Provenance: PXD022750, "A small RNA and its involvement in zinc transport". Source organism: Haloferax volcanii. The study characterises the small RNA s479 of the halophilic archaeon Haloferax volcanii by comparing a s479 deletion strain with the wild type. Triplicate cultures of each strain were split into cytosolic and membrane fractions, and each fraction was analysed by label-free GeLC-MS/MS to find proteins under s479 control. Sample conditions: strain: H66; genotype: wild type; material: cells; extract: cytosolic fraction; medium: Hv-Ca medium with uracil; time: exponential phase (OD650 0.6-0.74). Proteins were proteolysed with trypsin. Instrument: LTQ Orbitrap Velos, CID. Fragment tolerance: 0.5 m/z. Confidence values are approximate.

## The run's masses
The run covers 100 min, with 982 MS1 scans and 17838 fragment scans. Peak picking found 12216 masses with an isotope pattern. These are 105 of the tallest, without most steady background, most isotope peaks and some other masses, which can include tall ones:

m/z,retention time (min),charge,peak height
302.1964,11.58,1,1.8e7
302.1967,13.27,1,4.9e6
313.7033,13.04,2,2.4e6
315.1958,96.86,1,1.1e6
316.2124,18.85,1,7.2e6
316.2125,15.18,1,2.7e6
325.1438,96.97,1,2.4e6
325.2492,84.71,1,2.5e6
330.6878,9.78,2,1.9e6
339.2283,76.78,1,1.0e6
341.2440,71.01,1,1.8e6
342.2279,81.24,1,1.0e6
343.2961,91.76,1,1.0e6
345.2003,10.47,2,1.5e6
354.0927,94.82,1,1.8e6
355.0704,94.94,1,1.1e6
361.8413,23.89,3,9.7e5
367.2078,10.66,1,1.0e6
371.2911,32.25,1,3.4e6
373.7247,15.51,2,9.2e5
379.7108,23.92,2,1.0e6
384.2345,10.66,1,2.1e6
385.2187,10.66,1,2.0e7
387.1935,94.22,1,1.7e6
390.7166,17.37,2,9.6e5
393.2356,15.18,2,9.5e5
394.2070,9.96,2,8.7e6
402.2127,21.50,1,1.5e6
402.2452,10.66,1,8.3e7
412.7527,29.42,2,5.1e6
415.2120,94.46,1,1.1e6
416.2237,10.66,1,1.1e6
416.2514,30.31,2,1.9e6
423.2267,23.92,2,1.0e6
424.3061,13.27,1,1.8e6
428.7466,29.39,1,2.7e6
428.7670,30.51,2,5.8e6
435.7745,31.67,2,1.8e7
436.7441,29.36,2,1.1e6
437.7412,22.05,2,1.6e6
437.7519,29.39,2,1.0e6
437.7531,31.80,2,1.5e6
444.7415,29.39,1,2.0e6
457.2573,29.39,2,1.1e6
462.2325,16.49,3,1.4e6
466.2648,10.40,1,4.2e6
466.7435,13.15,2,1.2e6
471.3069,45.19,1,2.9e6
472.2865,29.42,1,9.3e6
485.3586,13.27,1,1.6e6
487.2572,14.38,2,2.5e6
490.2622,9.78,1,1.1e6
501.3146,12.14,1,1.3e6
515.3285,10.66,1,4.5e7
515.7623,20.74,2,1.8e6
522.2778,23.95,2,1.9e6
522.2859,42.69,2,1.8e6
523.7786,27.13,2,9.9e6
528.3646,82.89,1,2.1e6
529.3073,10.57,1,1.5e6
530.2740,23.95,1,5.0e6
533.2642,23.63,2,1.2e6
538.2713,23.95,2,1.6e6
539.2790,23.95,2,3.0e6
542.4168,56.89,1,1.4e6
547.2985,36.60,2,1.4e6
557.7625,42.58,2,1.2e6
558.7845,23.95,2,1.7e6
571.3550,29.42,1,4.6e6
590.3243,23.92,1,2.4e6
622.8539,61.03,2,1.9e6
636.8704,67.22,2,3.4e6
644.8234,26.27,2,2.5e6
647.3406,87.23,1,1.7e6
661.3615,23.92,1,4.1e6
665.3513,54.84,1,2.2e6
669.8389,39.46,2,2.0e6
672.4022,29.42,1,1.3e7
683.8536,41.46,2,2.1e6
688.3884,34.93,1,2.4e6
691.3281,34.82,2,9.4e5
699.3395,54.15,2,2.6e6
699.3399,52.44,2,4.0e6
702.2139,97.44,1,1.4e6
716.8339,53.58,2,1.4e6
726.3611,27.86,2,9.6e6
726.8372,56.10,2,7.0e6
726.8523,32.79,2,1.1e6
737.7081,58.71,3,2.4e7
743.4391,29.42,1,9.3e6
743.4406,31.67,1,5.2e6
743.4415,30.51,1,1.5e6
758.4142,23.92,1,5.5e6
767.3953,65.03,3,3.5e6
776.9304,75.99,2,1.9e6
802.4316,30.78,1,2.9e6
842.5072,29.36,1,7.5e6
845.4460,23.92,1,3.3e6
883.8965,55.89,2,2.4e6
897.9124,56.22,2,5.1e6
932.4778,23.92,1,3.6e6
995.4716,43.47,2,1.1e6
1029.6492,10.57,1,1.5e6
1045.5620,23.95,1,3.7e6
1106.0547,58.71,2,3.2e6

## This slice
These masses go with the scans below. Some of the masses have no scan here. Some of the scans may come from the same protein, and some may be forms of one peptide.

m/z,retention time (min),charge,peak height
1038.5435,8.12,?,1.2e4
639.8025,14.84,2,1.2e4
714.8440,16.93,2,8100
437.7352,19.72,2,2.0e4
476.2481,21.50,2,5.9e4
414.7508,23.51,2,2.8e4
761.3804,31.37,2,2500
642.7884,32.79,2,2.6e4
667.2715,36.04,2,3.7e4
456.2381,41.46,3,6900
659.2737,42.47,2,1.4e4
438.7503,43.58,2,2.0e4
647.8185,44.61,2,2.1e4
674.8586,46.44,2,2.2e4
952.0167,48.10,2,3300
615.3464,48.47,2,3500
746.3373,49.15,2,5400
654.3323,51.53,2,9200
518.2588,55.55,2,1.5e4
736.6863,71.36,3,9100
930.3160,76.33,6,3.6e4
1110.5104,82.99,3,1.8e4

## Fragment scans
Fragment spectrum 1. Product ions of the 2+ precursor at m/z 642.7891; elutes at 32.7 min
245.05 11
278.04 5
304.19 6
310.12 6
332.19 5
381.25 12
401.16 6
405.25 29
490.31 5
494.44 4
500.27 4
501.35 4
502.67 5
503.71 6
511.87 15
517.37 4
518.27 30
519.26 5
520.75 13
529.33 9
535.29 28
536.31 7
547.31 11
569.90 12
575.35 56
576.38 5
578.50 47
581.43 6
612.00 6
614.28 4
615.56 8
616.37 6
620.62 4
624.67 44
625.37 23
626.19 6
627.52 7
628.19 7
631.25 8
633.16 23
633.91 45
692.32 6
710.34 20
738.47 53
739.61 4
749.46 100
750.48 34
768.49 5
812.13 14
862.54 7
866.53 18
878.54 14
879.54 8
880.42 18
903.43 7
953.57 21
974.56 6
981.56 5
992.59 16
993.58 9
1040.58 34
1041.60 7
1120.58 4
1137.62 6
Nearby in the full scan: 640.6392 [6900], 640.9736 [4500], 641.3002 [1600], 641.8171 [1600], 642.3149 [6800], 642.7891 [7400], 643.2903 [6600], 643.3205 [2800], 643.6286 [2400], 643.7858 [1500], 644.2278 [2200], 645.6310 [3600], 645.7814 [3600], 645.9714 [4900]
Labelled peaks:
mz,ion
245.05,b2
332.19,b3
401.16,b4-H2O
405.25,y3
500.27,y4-H2O
511.87,y9-H2O^2+
518.27,y4
520.75,y9^2+
529.33,b5-H2O
547.31,b5
575.35,y5
576.38,y5 M+1
633.91,precursor-H2O^2+
692.32,b6-H2O
710.34,b6
738.47,y6
739.61,y6 M+1
862.54,b8-H2O
866.53,y7
880.42,b8
953.57,y8
981.56,b9
1040.58,y9
1041.60,y9 M+1
Call: DESSQYGLTER (0.99)

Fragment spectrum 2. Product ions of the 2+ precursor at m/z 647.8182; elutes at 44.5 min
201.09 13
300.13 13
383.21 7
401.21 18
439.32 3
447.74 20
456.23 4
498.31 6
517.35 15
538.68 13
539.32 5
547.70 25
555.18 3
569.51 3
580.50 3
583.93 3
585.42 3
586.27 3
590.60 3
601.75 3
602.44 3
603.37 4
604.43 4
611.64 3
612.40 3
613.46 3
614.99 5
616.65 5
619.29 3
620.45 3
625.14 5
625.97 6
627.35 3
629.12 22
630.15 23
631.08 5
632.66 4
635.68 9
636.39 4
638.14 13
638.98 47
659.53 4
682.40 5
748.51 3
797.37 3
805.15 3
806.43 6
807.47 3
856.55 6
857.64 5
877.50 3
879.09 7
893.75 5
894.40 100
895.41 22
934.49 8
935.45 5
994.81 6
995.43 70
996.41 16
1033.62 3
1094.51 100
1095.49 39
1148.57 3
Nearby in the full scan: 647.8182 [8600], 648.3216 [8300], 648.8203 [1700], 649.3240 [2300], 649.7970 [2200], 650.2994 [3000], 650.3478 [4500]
Labelled peaks:
mz,ion
201.09,b2
300.13,b3
383.21,b4-H2O
401.21,b4
447.74,y7^2+
498.31,b5
538.68,y9-H2O^2+
547.70,y9^2+
613.46,b6
625.14,y4
638.98,precursor-H2O^2+
682.40,y5
797.37,y6
856.55,b8
894.40,y7
895.41,y7 M+1
995.43,y8
996.41,y8 M+1
1094.51,y9
1095.49,y9 M+1
1148.57,b10
Call: TVVTPDGWYEK (0.99)

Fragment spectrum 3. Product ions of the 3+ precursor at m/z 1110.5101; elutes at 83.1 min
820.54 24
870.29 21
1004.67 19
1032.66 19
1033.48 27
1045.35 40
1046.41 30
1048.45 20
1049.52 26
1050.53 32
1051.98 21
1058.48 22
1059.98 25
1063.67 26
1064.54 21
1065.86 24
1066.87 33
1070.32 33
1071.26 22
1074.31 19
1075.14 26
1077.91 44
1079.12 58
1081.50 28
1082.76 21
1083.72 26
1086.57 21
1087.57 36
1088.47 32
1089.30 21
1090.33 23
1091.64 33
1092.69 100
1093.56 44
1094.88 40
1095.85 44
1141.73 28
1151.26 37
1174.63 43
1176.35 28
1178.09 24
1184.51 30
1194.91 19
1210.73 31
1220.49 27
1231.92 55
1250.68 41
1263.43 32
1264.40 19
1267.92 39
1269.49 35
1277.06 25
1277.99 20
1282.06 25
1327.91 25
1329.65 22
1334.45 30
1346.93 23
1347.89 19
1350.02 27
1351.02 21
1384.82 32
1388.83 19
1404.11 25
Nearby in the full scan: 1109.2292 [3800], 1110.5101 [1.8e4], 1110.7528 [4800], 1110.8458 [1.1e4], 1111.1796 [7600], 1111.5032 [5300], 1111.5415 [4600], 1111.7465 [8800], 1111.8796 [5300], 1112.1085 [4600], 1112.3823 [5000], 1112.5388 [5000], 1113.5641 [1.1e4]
Labelled peaks: no assignments
Call: unidentified

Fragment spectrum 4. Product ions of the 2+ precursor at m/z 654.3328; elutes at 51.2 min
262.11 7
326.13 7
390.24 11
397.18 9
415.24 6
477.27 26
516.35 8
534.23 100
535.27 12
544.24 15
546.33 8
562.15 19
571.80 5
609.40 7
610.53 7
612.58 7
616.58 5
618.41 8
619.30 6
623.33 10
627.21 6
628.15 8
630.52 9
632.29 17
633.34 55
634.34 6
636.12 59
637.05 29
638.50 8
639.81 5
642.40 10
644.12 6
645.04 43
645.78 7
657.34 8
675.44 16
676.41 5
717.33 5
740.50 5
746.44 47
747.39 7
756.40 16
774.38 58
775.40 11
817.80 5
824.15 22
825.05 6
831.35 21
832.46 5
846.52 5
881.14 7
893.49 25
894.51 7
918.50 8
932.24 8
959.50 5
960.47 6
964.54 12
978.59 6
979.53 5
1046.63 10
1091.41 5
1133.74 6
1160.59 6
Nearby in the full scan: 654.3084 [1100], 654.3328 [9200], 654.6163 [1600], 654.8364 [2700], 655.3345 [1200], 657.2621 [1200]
Labelled peaks:
mz,ion
262.11,y2
326.13,b3-H2O
390.24,y3
397.18,b4-H2O
415.24,b4
477.27,y4
516.35,y5-H2O
534.23,y5
535.27,y5 M+1
544.24,b5-H2O
562.15,b5
633.34,y6
634.34,y6 M+1
645.04,precursor-H2O^2+
657.34,b6-H2O
675.44,b6
676.41,b6 M+1
746.44,y7
747.39,y7 M+1
756.40,b7-H2O
774.38,b7
775.40,b7 M+1
831.35,b8
832.46,b8 M+1
893.49,y8
894.51,y8 M+1
918.50,b9
964.54,y9
1046.63,b10 or y10-NH3
1160.59,y11-H2O
Call: EDVAFLVGSQSR (0.99)

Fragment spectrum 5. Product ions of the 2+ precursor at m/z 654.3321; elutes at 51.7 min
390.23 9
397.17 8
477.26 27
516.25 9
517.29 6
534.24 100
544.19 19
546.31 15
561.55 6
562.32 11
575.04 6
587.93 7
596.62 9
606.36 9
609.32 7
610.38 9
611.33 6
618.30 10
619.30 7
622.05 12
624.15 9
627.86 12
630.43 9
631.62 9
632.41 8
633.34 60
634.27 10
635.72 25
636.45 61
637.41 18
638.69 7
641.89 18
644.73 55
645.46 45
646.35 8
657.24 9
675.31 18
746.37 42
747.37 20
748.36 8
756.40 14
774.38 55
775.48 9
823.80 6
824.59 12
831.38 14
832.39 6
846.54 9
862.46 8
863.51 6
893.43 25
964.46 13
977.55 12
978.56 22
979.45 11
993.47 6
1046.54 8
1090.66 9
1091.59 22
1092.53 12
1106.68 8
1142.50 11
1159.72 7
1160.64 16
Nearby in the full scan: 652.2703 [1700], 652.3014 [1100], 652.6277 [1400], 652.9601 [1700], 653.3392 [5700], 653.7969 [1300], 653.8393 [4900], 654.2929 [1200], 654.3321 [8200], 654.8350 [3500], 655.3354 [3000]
The same precursor as scan 4 and at about the same time. Recurring here: that scan's b8, y3, y4, y5, y6, y7, y8 and y9.
Labelled peaks:
mz,ion
390.23,y3
397.17,b4-H2O
477.26,y4
516.25,y5-H2O
534.24,y5
544.19,b5-H2O
562.32,b5
633.34,y6
634.27,y6 M+1
645.46,precursor-H2O^2+
657.24,b6-H2O
675.31,b6
746.37,y7
747.37,y7 M+1
756.40,b7-H2O
774.38,b7
775.48,b7 M+1
831.38,b8
832.39,b8 M+1
893.43,y8
964.46,y9
Call: EDVAFLVGSQSR (0.99)

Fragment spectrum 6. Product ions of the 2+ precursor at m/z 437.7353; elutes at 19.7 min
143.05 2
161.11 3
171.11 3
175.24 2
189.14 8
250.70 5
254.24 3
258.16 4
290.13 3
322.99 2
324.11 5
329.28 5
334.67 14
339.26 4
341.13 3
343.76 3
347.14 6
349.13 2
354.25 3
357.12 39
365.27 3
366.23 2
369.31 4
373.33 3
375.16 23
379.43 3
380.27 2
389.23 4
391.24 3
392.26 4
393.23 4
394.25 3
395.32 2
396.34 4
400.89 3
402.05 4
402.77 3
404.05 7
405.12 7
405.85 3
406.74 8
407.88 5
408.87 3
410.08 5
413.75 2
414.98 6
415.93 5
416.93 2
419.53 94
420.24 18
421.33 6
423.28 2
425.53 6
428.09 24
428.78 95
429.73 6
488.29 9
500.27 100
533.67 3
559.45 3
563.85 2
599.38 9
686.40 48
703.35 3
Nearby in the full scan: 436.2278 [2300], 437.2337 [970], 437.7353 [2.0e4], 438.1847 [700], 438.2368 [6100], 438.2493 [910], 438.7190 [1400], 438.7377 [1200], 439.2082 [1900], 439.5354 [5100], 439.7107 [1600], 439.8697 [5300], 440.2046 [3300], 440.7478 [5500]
Labelled peaks:
mz,ion
161.11,a2
171.11,b2-H2O
175.24,y1
189.14,b2
258.16,b3-H2O
290.13,y2
334.67,y6-H2O^2+
357.12,b4-H2O
375.16,b4
428.78,precursor-H2O^2+
500.27,y4
599.38,y5
686.40,y6
Call: STSVPIDR (0.98)

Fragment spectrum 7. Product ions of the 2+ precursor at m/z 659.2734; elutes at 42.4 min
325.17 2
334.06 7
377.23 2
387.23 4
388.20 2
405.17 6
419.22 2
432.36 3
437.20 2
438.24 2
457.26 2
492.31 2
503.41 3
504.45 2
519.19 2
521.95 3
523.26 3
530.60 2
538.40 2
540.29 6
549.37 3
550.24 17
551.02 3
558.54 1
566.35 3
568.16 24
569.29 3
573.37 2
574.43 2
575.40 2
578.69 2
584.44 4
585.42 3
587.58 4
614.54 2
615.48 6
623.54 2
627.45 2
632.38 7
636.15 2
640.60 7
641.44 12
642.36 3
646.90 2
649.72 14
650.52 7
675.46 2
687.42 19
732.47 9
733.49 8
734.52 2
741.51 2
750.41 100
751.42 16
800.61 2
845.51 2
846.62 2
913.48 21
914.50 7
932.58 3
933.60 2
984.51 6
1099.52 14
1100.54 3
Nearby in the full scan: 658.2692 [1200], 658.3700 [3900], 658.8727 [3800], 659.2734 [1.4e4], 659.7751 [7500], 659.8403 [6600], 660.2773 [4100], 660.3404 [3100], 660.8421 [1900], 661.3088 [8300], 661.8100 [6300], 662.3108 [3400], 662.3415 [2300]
Labelled peaks:
mz,ion
334.06,b3
387.23,b4-H2O
405.17,b4
538.40,y4
540.29,a5
550.24,b5-H2O or y9^2+
568.16,b5
569.29,b5 M+1
732.47,y6-H2O
750.41,y6
751.42,y6 M+1
913.48,y7
914.50,y7 M+1
984.51,y8
1099.52,y9
1100.54,y9 M+1
Call: SMDAYPDSFER (0.99)

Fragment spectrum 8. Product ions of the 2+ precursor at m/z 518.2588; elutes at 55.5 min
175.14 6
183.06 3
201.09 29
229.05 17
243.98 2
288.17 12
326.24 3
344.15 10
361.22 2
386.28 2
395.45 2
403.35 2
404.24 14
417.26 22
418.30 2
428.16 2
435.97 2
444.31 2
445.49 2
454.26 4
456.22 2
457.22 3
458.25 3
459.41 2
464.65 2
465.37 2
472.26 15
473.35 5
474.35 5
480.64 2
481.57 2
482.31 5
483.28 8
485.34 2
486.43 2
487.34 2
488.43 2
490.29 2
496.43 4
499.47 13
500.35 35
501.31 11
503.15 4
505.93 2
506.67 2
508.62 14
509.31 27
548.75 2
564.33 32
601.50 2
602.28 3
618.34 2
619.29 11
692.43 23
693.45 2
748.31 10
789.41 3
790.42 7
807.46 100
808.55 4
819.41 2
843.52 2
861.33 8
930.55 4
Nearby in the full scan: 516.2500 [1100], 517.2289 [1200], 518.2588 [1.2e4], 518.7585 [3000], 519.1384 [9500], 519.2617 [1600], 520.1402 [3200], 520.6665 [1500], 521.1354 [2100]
Labelled peaks:
mz,ion
175.14,y1
201.09,a2
229.05,b2
288.17,y2
326.24,b3-H2O
344.15,b3
404.24,y6^2+
417.26,y3
418.30,y3 M+1
454.26,b4-H2O
472.26,b4
473.35,b4 M+1
509.31,precursor-H2O^2+
564.33,y4
602.28,b5-NH3
619.29,b5
692.43,y5
693.45,y5 M+1
748.31,b6
789.41,y6-H2O
790.42,y6-NH3
807.46,y6
808.55,y6 M+1
861.33,b7
Call: DLDQFELR (0.99)

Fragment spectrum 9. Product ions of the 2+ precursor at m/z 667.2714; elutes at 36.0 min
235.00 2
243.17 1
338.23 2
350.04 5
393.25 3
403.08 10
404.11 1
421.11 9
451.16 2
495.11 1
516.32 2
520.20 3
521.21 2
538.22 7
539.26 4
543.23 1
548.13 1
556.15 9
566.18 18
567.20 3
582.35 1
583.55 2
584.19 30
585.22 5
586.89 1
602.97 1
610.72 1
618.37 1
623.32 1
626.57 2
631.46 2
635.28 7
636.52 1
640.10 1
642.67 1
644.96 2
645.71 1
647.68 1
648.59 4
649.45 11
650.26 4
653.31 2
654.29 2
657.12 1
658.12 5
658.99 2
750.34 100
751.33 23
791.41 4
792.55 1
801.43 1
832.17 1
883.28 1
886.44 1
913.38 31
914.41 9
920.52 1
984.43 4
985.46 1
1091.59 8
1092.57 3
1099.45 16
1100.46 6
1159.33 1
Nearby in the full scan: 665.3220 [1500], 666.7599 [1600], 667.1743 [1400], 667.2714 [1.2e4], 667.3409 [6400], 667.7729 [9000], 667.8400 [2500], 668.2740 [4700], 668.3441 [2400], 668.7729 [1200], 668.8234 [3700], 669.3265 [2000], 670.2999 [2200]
Against scan 7, the neutral mass is about 16.00 Da heavier. Shared peaks include that scan's y4, y6, y7, y8 and y9. Shifted by that mass: scan 7's b3 to 350.04, b4 to 421.11, b5 to 584.19.
Labelled peaks:
mz,ion
350.04,b3
393.25,a4
403.08,b4-H2O
404.11,b4-H2O M+1
421.11,b4
520.20,y4-H2O
538.22,y4
556.15,a5
566.18,b5-H2O
584.19,b5
585.22,b5 M+1
635.28,y5-H2O
653.31,y5
750.34,y6
751.33,y6 M+1
913.38,y7
914.41,y7 M+1
984.43,y8
985.46,y8 M+1
1099.45,y9
1100.46,y9 M+1
Call: SM[+15.9949]DAYPDSFER (0.99)

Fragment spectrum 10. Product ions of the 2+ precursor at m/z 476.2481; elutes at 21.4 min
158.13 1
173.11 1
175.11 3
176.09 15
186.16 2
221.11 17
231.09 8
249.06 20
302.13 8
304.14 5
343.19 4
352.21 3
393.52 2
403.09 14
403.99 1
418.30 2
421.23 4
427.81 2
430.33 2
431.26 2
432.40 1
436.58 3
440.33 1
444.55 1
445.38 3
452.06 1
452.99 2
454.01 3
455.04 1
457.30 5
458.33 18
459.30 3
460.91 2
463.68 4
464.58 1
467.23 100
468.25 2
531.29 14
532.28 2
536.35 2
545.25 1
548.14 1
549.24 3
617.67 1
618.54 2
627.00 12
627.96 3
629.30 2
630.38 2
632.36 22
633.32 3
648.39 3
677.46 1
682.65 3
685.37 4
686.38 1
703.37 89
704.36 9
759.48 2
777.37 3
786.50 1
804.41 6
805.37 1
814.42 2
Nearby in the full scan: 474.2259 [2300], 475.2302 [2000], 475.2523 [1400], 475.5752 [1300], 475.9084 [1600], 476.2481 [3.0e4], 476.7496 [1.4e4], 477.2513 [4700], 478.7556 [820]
Labelled peaks:
mz,ion
175.11,y1
221.11,a2
231.09,b2-H2O
249.06,b2
302.13,b3-H2O
304.14,y2
352.21,y6^2+
403.09,y3 or b4-H2O
421.23,b4
467.23,precursor-H2O^2+
531.29,y4
549.24,b5
632.36,y5
633.32,y5 M+1
648.39,b6
685.37,y6-H2O
703.37,y6
704.36,y6 M+1
777.37,b7
804.41,y7
805.37,y7 M+1
Call: FTATQVER (0.99)

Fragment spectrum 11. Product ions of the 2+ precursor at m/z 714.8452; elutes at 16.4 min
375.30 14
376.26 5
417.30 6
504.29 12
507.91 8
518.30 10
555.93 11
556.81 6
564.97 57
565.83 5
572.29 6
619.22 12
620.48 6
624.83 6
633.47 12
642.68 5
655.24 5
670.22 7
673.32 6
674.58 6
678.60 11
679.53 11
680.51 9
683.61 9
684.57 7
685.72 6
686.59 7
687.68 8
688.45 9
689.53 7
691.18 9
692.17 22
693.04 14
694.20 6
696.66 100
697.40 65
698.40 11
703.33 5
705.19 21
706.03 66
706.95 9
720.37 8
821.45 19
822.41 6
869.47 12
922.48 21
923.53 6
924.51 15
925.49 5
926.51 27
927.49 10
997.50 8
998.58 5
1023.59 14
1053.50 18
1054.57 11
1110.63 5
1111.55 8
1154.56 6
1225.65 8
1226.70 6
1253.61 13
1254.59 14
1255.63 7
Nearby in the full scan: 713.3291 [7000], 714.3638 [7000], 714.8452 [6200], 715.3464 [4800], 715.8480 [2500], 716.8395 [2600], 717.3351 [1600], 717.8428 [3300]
Labelled peaks: no assignments
Call: unassigned

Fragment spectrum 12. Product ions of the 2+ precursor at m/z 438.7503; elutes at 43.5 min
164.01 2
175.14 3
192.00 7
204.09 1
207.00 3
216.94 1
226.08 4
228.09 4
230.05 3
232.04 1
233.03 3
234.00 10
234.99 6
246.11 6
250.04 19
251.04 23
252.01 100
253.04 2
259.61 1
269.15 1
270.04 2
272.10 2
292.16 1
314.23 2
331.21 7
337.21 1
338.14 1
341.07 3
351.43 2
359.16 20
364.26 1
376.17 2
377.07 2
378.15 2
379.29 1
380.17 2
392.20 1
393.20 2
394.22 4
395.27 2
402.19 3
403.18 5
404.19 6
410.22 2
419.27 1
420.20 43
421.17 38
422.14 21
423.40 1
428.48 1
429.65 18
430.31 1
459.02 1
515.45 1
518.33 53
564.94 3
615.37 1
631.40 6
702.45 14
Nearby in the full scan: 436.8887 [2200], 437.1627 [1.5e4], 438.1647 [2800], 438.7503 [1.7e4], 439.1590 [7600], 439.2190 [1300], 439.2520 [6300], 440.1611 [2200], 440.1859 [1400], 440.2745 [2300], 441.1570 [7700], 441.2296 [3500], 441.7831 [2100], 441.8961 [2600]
Labelled peaks:
mz,ion
228.09,b3-H2O
246.11,b3
331.21,a4
359.16,b4
403.18,y3-H2O
404.19,y3-NH3
429.65,precursor-H2O^2+
518.33,y4
631.40,y5
702.45,y6
Call: SSALPFVR (0.99)

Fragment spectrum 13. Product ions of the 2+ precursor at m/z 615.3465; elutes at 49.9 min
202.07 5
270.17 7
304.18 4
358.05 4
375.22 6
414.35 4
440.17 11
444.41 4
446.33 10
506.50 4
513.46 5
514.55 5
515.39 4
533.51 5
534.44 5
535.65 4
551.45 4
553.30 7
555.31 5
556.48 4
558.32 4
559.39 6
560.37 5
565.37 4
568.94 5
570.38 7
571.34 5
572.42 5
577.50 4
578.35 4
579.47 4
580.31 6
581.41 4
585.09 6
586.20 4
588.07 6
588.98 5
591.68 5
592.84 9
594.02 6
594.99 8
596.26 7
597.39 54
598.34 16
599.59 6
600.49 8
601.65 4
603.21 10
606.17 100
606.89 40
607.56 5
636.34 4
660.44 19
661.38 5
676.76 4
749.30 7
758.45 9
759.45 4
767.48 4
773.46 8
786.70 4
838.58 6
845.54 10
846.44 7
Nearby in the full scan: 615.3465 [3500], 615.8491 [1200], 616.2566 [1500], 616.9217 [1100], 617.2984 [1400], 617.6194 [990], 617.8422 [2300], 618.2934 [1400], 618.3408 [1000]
Labelled peaks:
mz,ion
375.22,y3
440.17,b4-NH3
446.33,y4
553.30,b5-NH3
559.39,y5
570.38,b5
606.17,precursor-H2O^2+
660.44,y6
661.38,y6 M+1
767.48,b7-NH3
773.46,y7
Call: QQEALTLAISR (0.99)

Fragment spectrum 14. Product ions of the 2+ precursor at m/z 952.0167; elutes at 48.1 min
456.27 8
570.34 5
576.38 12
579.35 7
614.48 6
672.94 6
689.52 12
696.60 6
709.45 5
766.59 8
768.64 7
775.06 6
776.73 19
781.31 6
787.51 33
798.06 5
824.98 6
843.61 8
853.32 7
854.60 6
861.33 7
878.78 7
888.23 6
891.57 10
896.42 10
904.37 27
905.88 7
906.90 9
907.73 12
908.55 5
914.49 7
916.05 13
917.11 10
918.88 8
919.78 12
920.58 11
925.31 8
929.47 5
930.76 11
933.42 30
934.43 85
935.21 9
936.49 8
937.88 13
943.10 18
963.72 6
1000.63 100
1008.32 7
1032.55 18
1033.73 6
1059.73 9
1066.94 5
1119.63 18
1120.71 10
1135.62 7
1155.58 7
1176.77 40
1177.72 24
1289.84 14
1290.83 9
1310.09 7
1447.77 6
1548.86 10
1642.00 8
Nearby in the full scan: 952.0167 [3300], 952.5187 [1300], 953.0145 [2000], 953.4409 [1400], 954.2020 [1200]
Labelled peaks:
mz,ion
456.27,b4
576.38,y5
614.48,b6
689.52,y6
709.45,b7-H2O
766.59,b8-H2O
775.06,y15^2+
843.61,a9
854.60,b9-NH3
888.23,y17^2+
904.37,y8
943.10,precursor-H2O^2+
1032.55,y9
1033.73,y9 M+1
1119.63,y10
1120.71,y10 M+1
1176.77,y11
1177.72,y11 M+1
1289.84,y12
1290.83,y12 M+1
1447.77,y14
1548.86,y15
1642.00,b16
Call: QLLTSALGSQSQINTVSR (0.99)

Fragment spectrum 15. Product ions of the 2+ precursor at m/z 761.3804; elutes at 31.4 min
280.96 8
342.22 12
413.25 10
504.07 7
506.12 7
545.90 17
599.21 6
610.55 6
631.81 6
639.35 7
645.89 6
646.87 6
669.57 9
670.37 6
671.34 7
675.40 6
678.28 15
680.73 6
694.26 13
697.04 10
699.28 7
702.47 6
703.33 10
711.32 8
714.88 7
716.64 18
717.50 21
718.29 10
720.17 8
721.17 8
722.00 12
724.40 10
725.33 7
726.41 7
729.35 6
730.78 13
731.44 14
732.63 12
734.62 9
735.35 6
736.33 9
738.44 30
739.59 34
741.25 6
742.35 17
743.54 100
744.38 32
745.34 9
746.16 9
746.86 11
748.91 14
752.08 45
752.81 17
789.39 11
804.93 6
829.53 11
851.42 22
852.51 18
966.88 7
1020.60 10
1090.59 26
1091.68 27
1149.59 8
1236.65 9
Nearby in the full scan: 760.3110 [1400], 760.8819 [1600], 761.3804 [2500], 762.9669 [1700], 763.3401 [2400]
Labelled peaks: no assignments
Call: no peptide assigned

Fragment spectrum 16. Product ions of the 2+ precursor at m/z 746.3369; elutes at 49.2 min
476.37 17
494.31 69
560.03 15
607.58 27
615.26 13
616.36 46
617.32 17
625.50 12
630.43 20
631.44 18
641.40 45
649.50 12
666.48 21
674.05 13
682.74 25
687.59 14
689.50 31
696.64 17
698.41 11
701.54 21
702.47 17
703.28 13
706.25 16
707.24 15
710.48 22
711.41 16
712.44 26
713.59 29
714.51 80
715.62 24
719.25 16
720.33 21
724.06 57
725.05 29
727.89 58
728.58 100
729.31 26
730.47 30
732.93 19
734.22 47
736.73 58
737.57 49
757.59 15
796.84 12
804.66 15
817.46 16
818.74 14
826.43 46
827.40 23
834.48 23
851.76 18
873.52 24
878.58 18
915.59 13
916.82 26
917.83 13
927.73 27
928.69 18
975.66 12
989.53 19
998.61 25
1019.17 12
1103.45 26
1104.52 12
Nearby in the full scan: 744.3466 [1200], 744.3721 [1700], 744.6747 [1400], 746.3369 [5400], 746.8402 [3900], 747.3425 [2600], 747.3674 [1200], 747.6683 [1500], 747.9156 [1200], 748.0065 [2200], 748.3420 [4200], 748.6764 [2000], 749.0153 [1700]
Labelled peaks:
mz,ion
494.31,y4
616.36,y10^2+
641.40,y5
666.48,b5
712.44,y6
826.43,y7
827.40,y7 M+1
834.48,b7-NH3
989.53,y8
998.61,b8
1103.45,y9
1104.52,y9 M+1
Call: LFQNYNAFN[+0.9840]GM[+15.9949]R (0.95)

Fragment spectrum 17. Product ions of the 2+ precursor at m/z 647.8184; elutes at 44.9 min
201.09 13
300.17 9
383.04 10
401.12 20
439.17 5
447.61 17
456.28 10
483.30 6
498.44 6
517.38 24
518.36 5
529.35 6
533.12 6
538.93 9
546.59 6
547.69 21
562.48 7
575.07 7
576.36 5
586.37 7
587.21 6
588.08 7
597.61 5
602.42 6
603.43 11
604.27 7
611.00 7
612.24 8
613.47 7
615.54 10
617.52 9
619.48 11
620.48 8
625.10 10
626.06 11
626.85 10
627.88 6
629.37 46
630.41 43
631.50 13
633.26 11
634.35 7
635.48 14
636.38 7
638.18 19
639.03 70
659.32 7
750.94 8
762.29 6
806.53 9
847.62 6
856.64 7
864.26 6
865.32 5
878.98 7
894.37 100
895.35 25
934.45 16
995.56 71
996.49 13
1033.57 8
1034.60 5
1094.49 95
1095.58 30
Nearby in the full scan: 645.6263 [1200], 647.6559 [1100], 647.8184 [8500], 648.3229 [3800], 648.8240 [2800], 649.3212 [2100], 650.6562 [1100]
Same precursor as scan 2 and at about the same time. The peaks in common include that scan's b2, b3, b4, y7, y7^2+, y8, y9 and y9^2+.
Labelled peaks:
mz,ion
201.09,b2
300.17,b3
401.12,b4
439.17,y3
447.61,y7^2+
547.69,y9^2+
639.03,precursor-H2O^2+
894.37,y7
895.35,y7 M+1
995.56,y8
996.49,y8 M+1
1094.49,y9
1095.58,y9 M+1
Call: TVVTPDGWYEK (0.99)

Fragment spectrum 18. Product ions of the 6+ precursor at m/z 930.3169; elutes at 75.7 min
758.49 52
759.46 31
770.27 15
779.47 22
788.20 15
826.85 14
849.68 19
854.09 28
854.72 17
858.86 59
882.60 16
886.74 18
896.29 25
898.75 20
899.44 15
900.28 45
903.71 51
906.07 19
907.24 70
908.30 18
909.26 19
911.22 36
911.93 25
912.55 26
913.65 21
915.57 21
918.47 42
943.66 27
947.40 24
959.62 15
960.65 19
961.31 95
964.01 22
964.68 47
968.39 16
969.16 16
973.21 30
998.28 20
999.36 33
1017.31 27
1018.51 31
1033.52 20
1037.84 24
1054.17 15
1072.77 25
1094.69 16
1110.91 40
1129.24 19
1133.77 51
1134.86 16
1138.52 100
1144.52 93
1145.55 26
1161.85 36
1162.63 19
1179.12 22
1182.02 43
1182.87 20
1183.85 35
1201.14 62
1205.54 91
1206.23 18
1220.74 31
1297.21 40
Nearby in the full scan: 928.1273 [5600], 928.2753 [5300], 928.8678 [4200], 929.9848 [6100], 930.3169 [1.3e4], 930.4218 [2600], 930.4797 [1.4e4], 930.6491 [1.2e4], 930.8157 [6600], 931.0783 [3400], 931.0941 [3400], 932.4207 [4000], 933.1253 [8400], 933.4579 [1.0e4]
Labelled peaks: no assignments
Call: none found

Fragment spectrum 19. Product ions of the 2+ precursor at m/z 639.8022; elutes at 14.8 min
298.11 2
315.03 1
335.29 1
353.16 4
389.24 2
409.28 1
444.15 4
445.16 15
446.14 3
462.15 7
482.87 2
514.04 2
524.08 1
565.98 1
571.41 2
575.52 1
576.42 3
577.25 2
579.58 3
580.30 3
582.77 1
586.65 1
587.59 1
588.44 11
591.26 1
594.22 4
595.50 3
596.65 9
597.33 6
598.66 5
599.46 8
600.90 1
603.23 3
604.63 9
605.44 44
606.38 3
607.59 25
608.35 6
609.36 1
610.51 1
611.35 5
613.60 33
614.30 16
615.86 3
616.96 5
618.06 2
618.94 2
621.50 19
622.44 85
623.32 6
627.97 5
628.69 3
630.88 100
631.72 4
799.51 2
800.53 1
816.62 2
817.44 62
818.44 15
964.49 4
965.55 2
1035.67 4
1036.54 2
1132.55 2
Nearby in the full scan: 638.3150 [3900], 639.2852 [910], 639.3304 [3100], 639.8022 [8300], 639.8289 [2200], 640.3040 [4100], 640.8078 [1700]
Labelled peaks:
mz,ion
444.15,b4-H2O
445.16,b4-NH3
446.14,b4-NH3 M+1
462.15,b4
576.42,y5
630.88,precursor-H2O^2+
817.44,y8
818.44,y8 M+1
964.49,y9
965.55,y9 M+1
1035.67,y10
1036.54,y10 M+1
Call: QDAM[+15.9949]PGSTNTIK (0.99)

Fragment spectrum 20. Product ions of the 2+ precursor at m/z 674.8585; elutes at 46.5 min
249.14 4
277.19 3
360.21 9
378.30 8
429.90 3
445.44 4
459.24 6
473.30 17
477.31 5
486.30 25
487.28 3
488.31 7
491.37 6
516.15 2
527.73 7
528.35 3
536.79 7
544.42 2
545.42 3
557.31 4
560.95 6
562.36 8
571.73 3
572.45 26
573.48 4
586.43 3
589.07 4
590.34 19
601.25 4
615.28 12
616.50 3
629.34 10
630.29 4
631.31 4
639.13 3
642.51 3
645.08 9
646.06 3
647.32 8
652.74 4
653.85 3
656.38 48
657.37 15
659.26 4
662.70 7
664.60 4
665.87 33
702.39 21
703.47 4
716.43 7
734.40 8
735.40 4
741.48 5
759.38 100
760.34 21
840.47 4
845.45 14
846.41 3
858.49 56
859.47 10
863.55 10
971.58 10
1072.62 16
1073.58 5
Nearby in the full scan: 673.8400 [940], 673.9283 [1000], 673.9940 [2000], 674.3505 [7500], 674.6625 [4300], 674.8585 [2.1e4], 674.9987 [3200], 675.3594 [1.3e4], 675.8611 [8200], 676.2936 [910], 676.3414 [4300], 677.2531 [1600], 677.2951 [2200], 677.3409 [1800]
Labelled peaks:
mz,ion
249.14,a2
277.19,b2
360.21,b3-H2O
378.30,b3
429.90,y8^2+
473.30,b4-H2O
486.30,y4
487.28,y4 M+1
491.37,b4
536.79,y10^2+
562.36,a5
572.45,b5-H2O
573.48,b5-H2O M+1
590.34,b5
615.28,y5
629.34,b6-H2O
630.29,b6-H2O M+1
647.32,b6
665.87,precursor-H2O^2+
702.39,y6
703.47,y6 M+1
716.43,b7-H2O
734.40,b7
735.40,b7 M+1
741.48,y7-H2O
759.38,y7
760.34,y7 M+1
840.47,y8-H2O
845.45,b8-H2O
846.41,b8-H2O M+1
858.49,y8
859.47,y8 M+1
863.55,b8
971.58,y9
1072.62,y10
1073.58,y10 M+1
Call: YLTIVGSEPVDR (0.99)

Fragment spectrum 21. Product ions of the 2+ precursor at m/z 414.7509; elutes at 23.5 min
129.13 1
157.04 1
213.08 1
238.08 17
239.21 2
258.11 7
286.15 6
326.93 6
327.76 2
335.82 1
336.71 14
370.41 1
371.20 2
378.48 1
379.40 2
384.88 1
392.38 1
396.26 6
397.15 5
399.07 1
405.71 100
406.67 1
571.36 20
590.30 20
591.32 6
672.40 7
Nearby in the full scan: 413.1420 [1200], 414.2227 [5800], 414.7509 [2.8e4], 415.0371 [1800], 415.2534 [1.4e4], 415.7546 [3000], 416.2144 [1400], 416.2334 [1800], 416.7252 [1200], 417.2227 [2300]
Labelled peaks:
mz,ion
238.08,y4^2+
258.11,b3
286.15,y5^2+
336.71,y6^2+
405.71,precursor-H2O^2+
571.36,y5
672.40,y6
Call: GVTPIVSR (0.90)

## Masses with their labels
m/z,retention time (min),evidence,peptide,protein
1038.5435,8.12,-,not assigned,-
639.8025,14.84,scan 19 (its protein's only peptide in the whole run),QDAM[+15.9949]PGSTNTIK,coxB1 (rests on one peptide)
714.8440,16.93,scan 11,not assigned,-
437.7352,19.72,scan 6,STSVPIDR,HTH domain protein (D4H070)
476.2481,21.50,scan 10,FTATQVER,Helix-turn-helix domain-containing protein (A0A8T5BZC2)
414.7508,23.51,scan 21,GVTPIVSR,HTH domain protein (D4H070)
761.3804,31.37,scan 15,not assigned,-
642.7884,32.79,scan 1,DESSQYGLTER,Helix-turn-helix domain-containing protein (A0A8T5BZC2)
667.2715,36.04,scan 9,SM[+15.9949]DAYPDSFER,HTH domain protein (D4H070)
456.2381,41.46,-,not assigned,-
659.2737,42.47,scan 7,SMDAYPDSFER,HTH domain protein (D4H070)
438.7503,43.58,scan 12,SSALPFVR,Helix-turn-helix domain-containing protein (A0A8T5BZC2)
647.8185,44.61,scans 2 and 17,TVVTPDGWYEK,Helix-turn-helix domain-containing protein (A0A8T5BZC2)
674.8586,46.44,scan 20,YLTIVGSEPVDR,HTH domain protein (D4H070)
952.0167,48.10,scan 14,QLLTSALGSQSQINTVSR,Helix-turn-helix domain-containing protein (A0A8T5BZC2)
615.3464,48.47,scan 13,QQEALTLAISR,Helix-turn-helix domain-containing protein (A0A8T5BZC2)
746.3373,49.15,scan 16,LFQNYNAFN[+0.9840]GM[+15.9949]R,Helix-turn-helix domain-containing protein (A0A8T5BZC2)
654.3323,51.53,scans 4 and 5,EDVAFLVGSQSR,HTH domain protein (D4H070)
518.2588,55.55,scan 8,DLDQFELR,HTH domain protein (D4H070)
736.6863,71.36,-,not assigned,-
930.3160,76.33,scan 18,not assigned,-
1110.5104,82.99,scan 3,not assigned,-

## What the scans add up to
- Scans 1, 2, 10, 12, 13, 14, 16 and 17: 7 peptides of Helix-turn-helix domain-containing protein (JK351_01560, A0A8T5BZC2). These scans cover residues 11-18, 98-116, 118-129, 152-173 and 208-225 of its 225 residues.
- Scans 4, 5, 6, 7, 8, 9, 20 and 21: 6 peptides of HTH domain protein (HVO_1726, D4H070). These scans cover residues 5-16, 130-141, 144-151, 179-189, 192-199 and 251-258 of its 261 residues.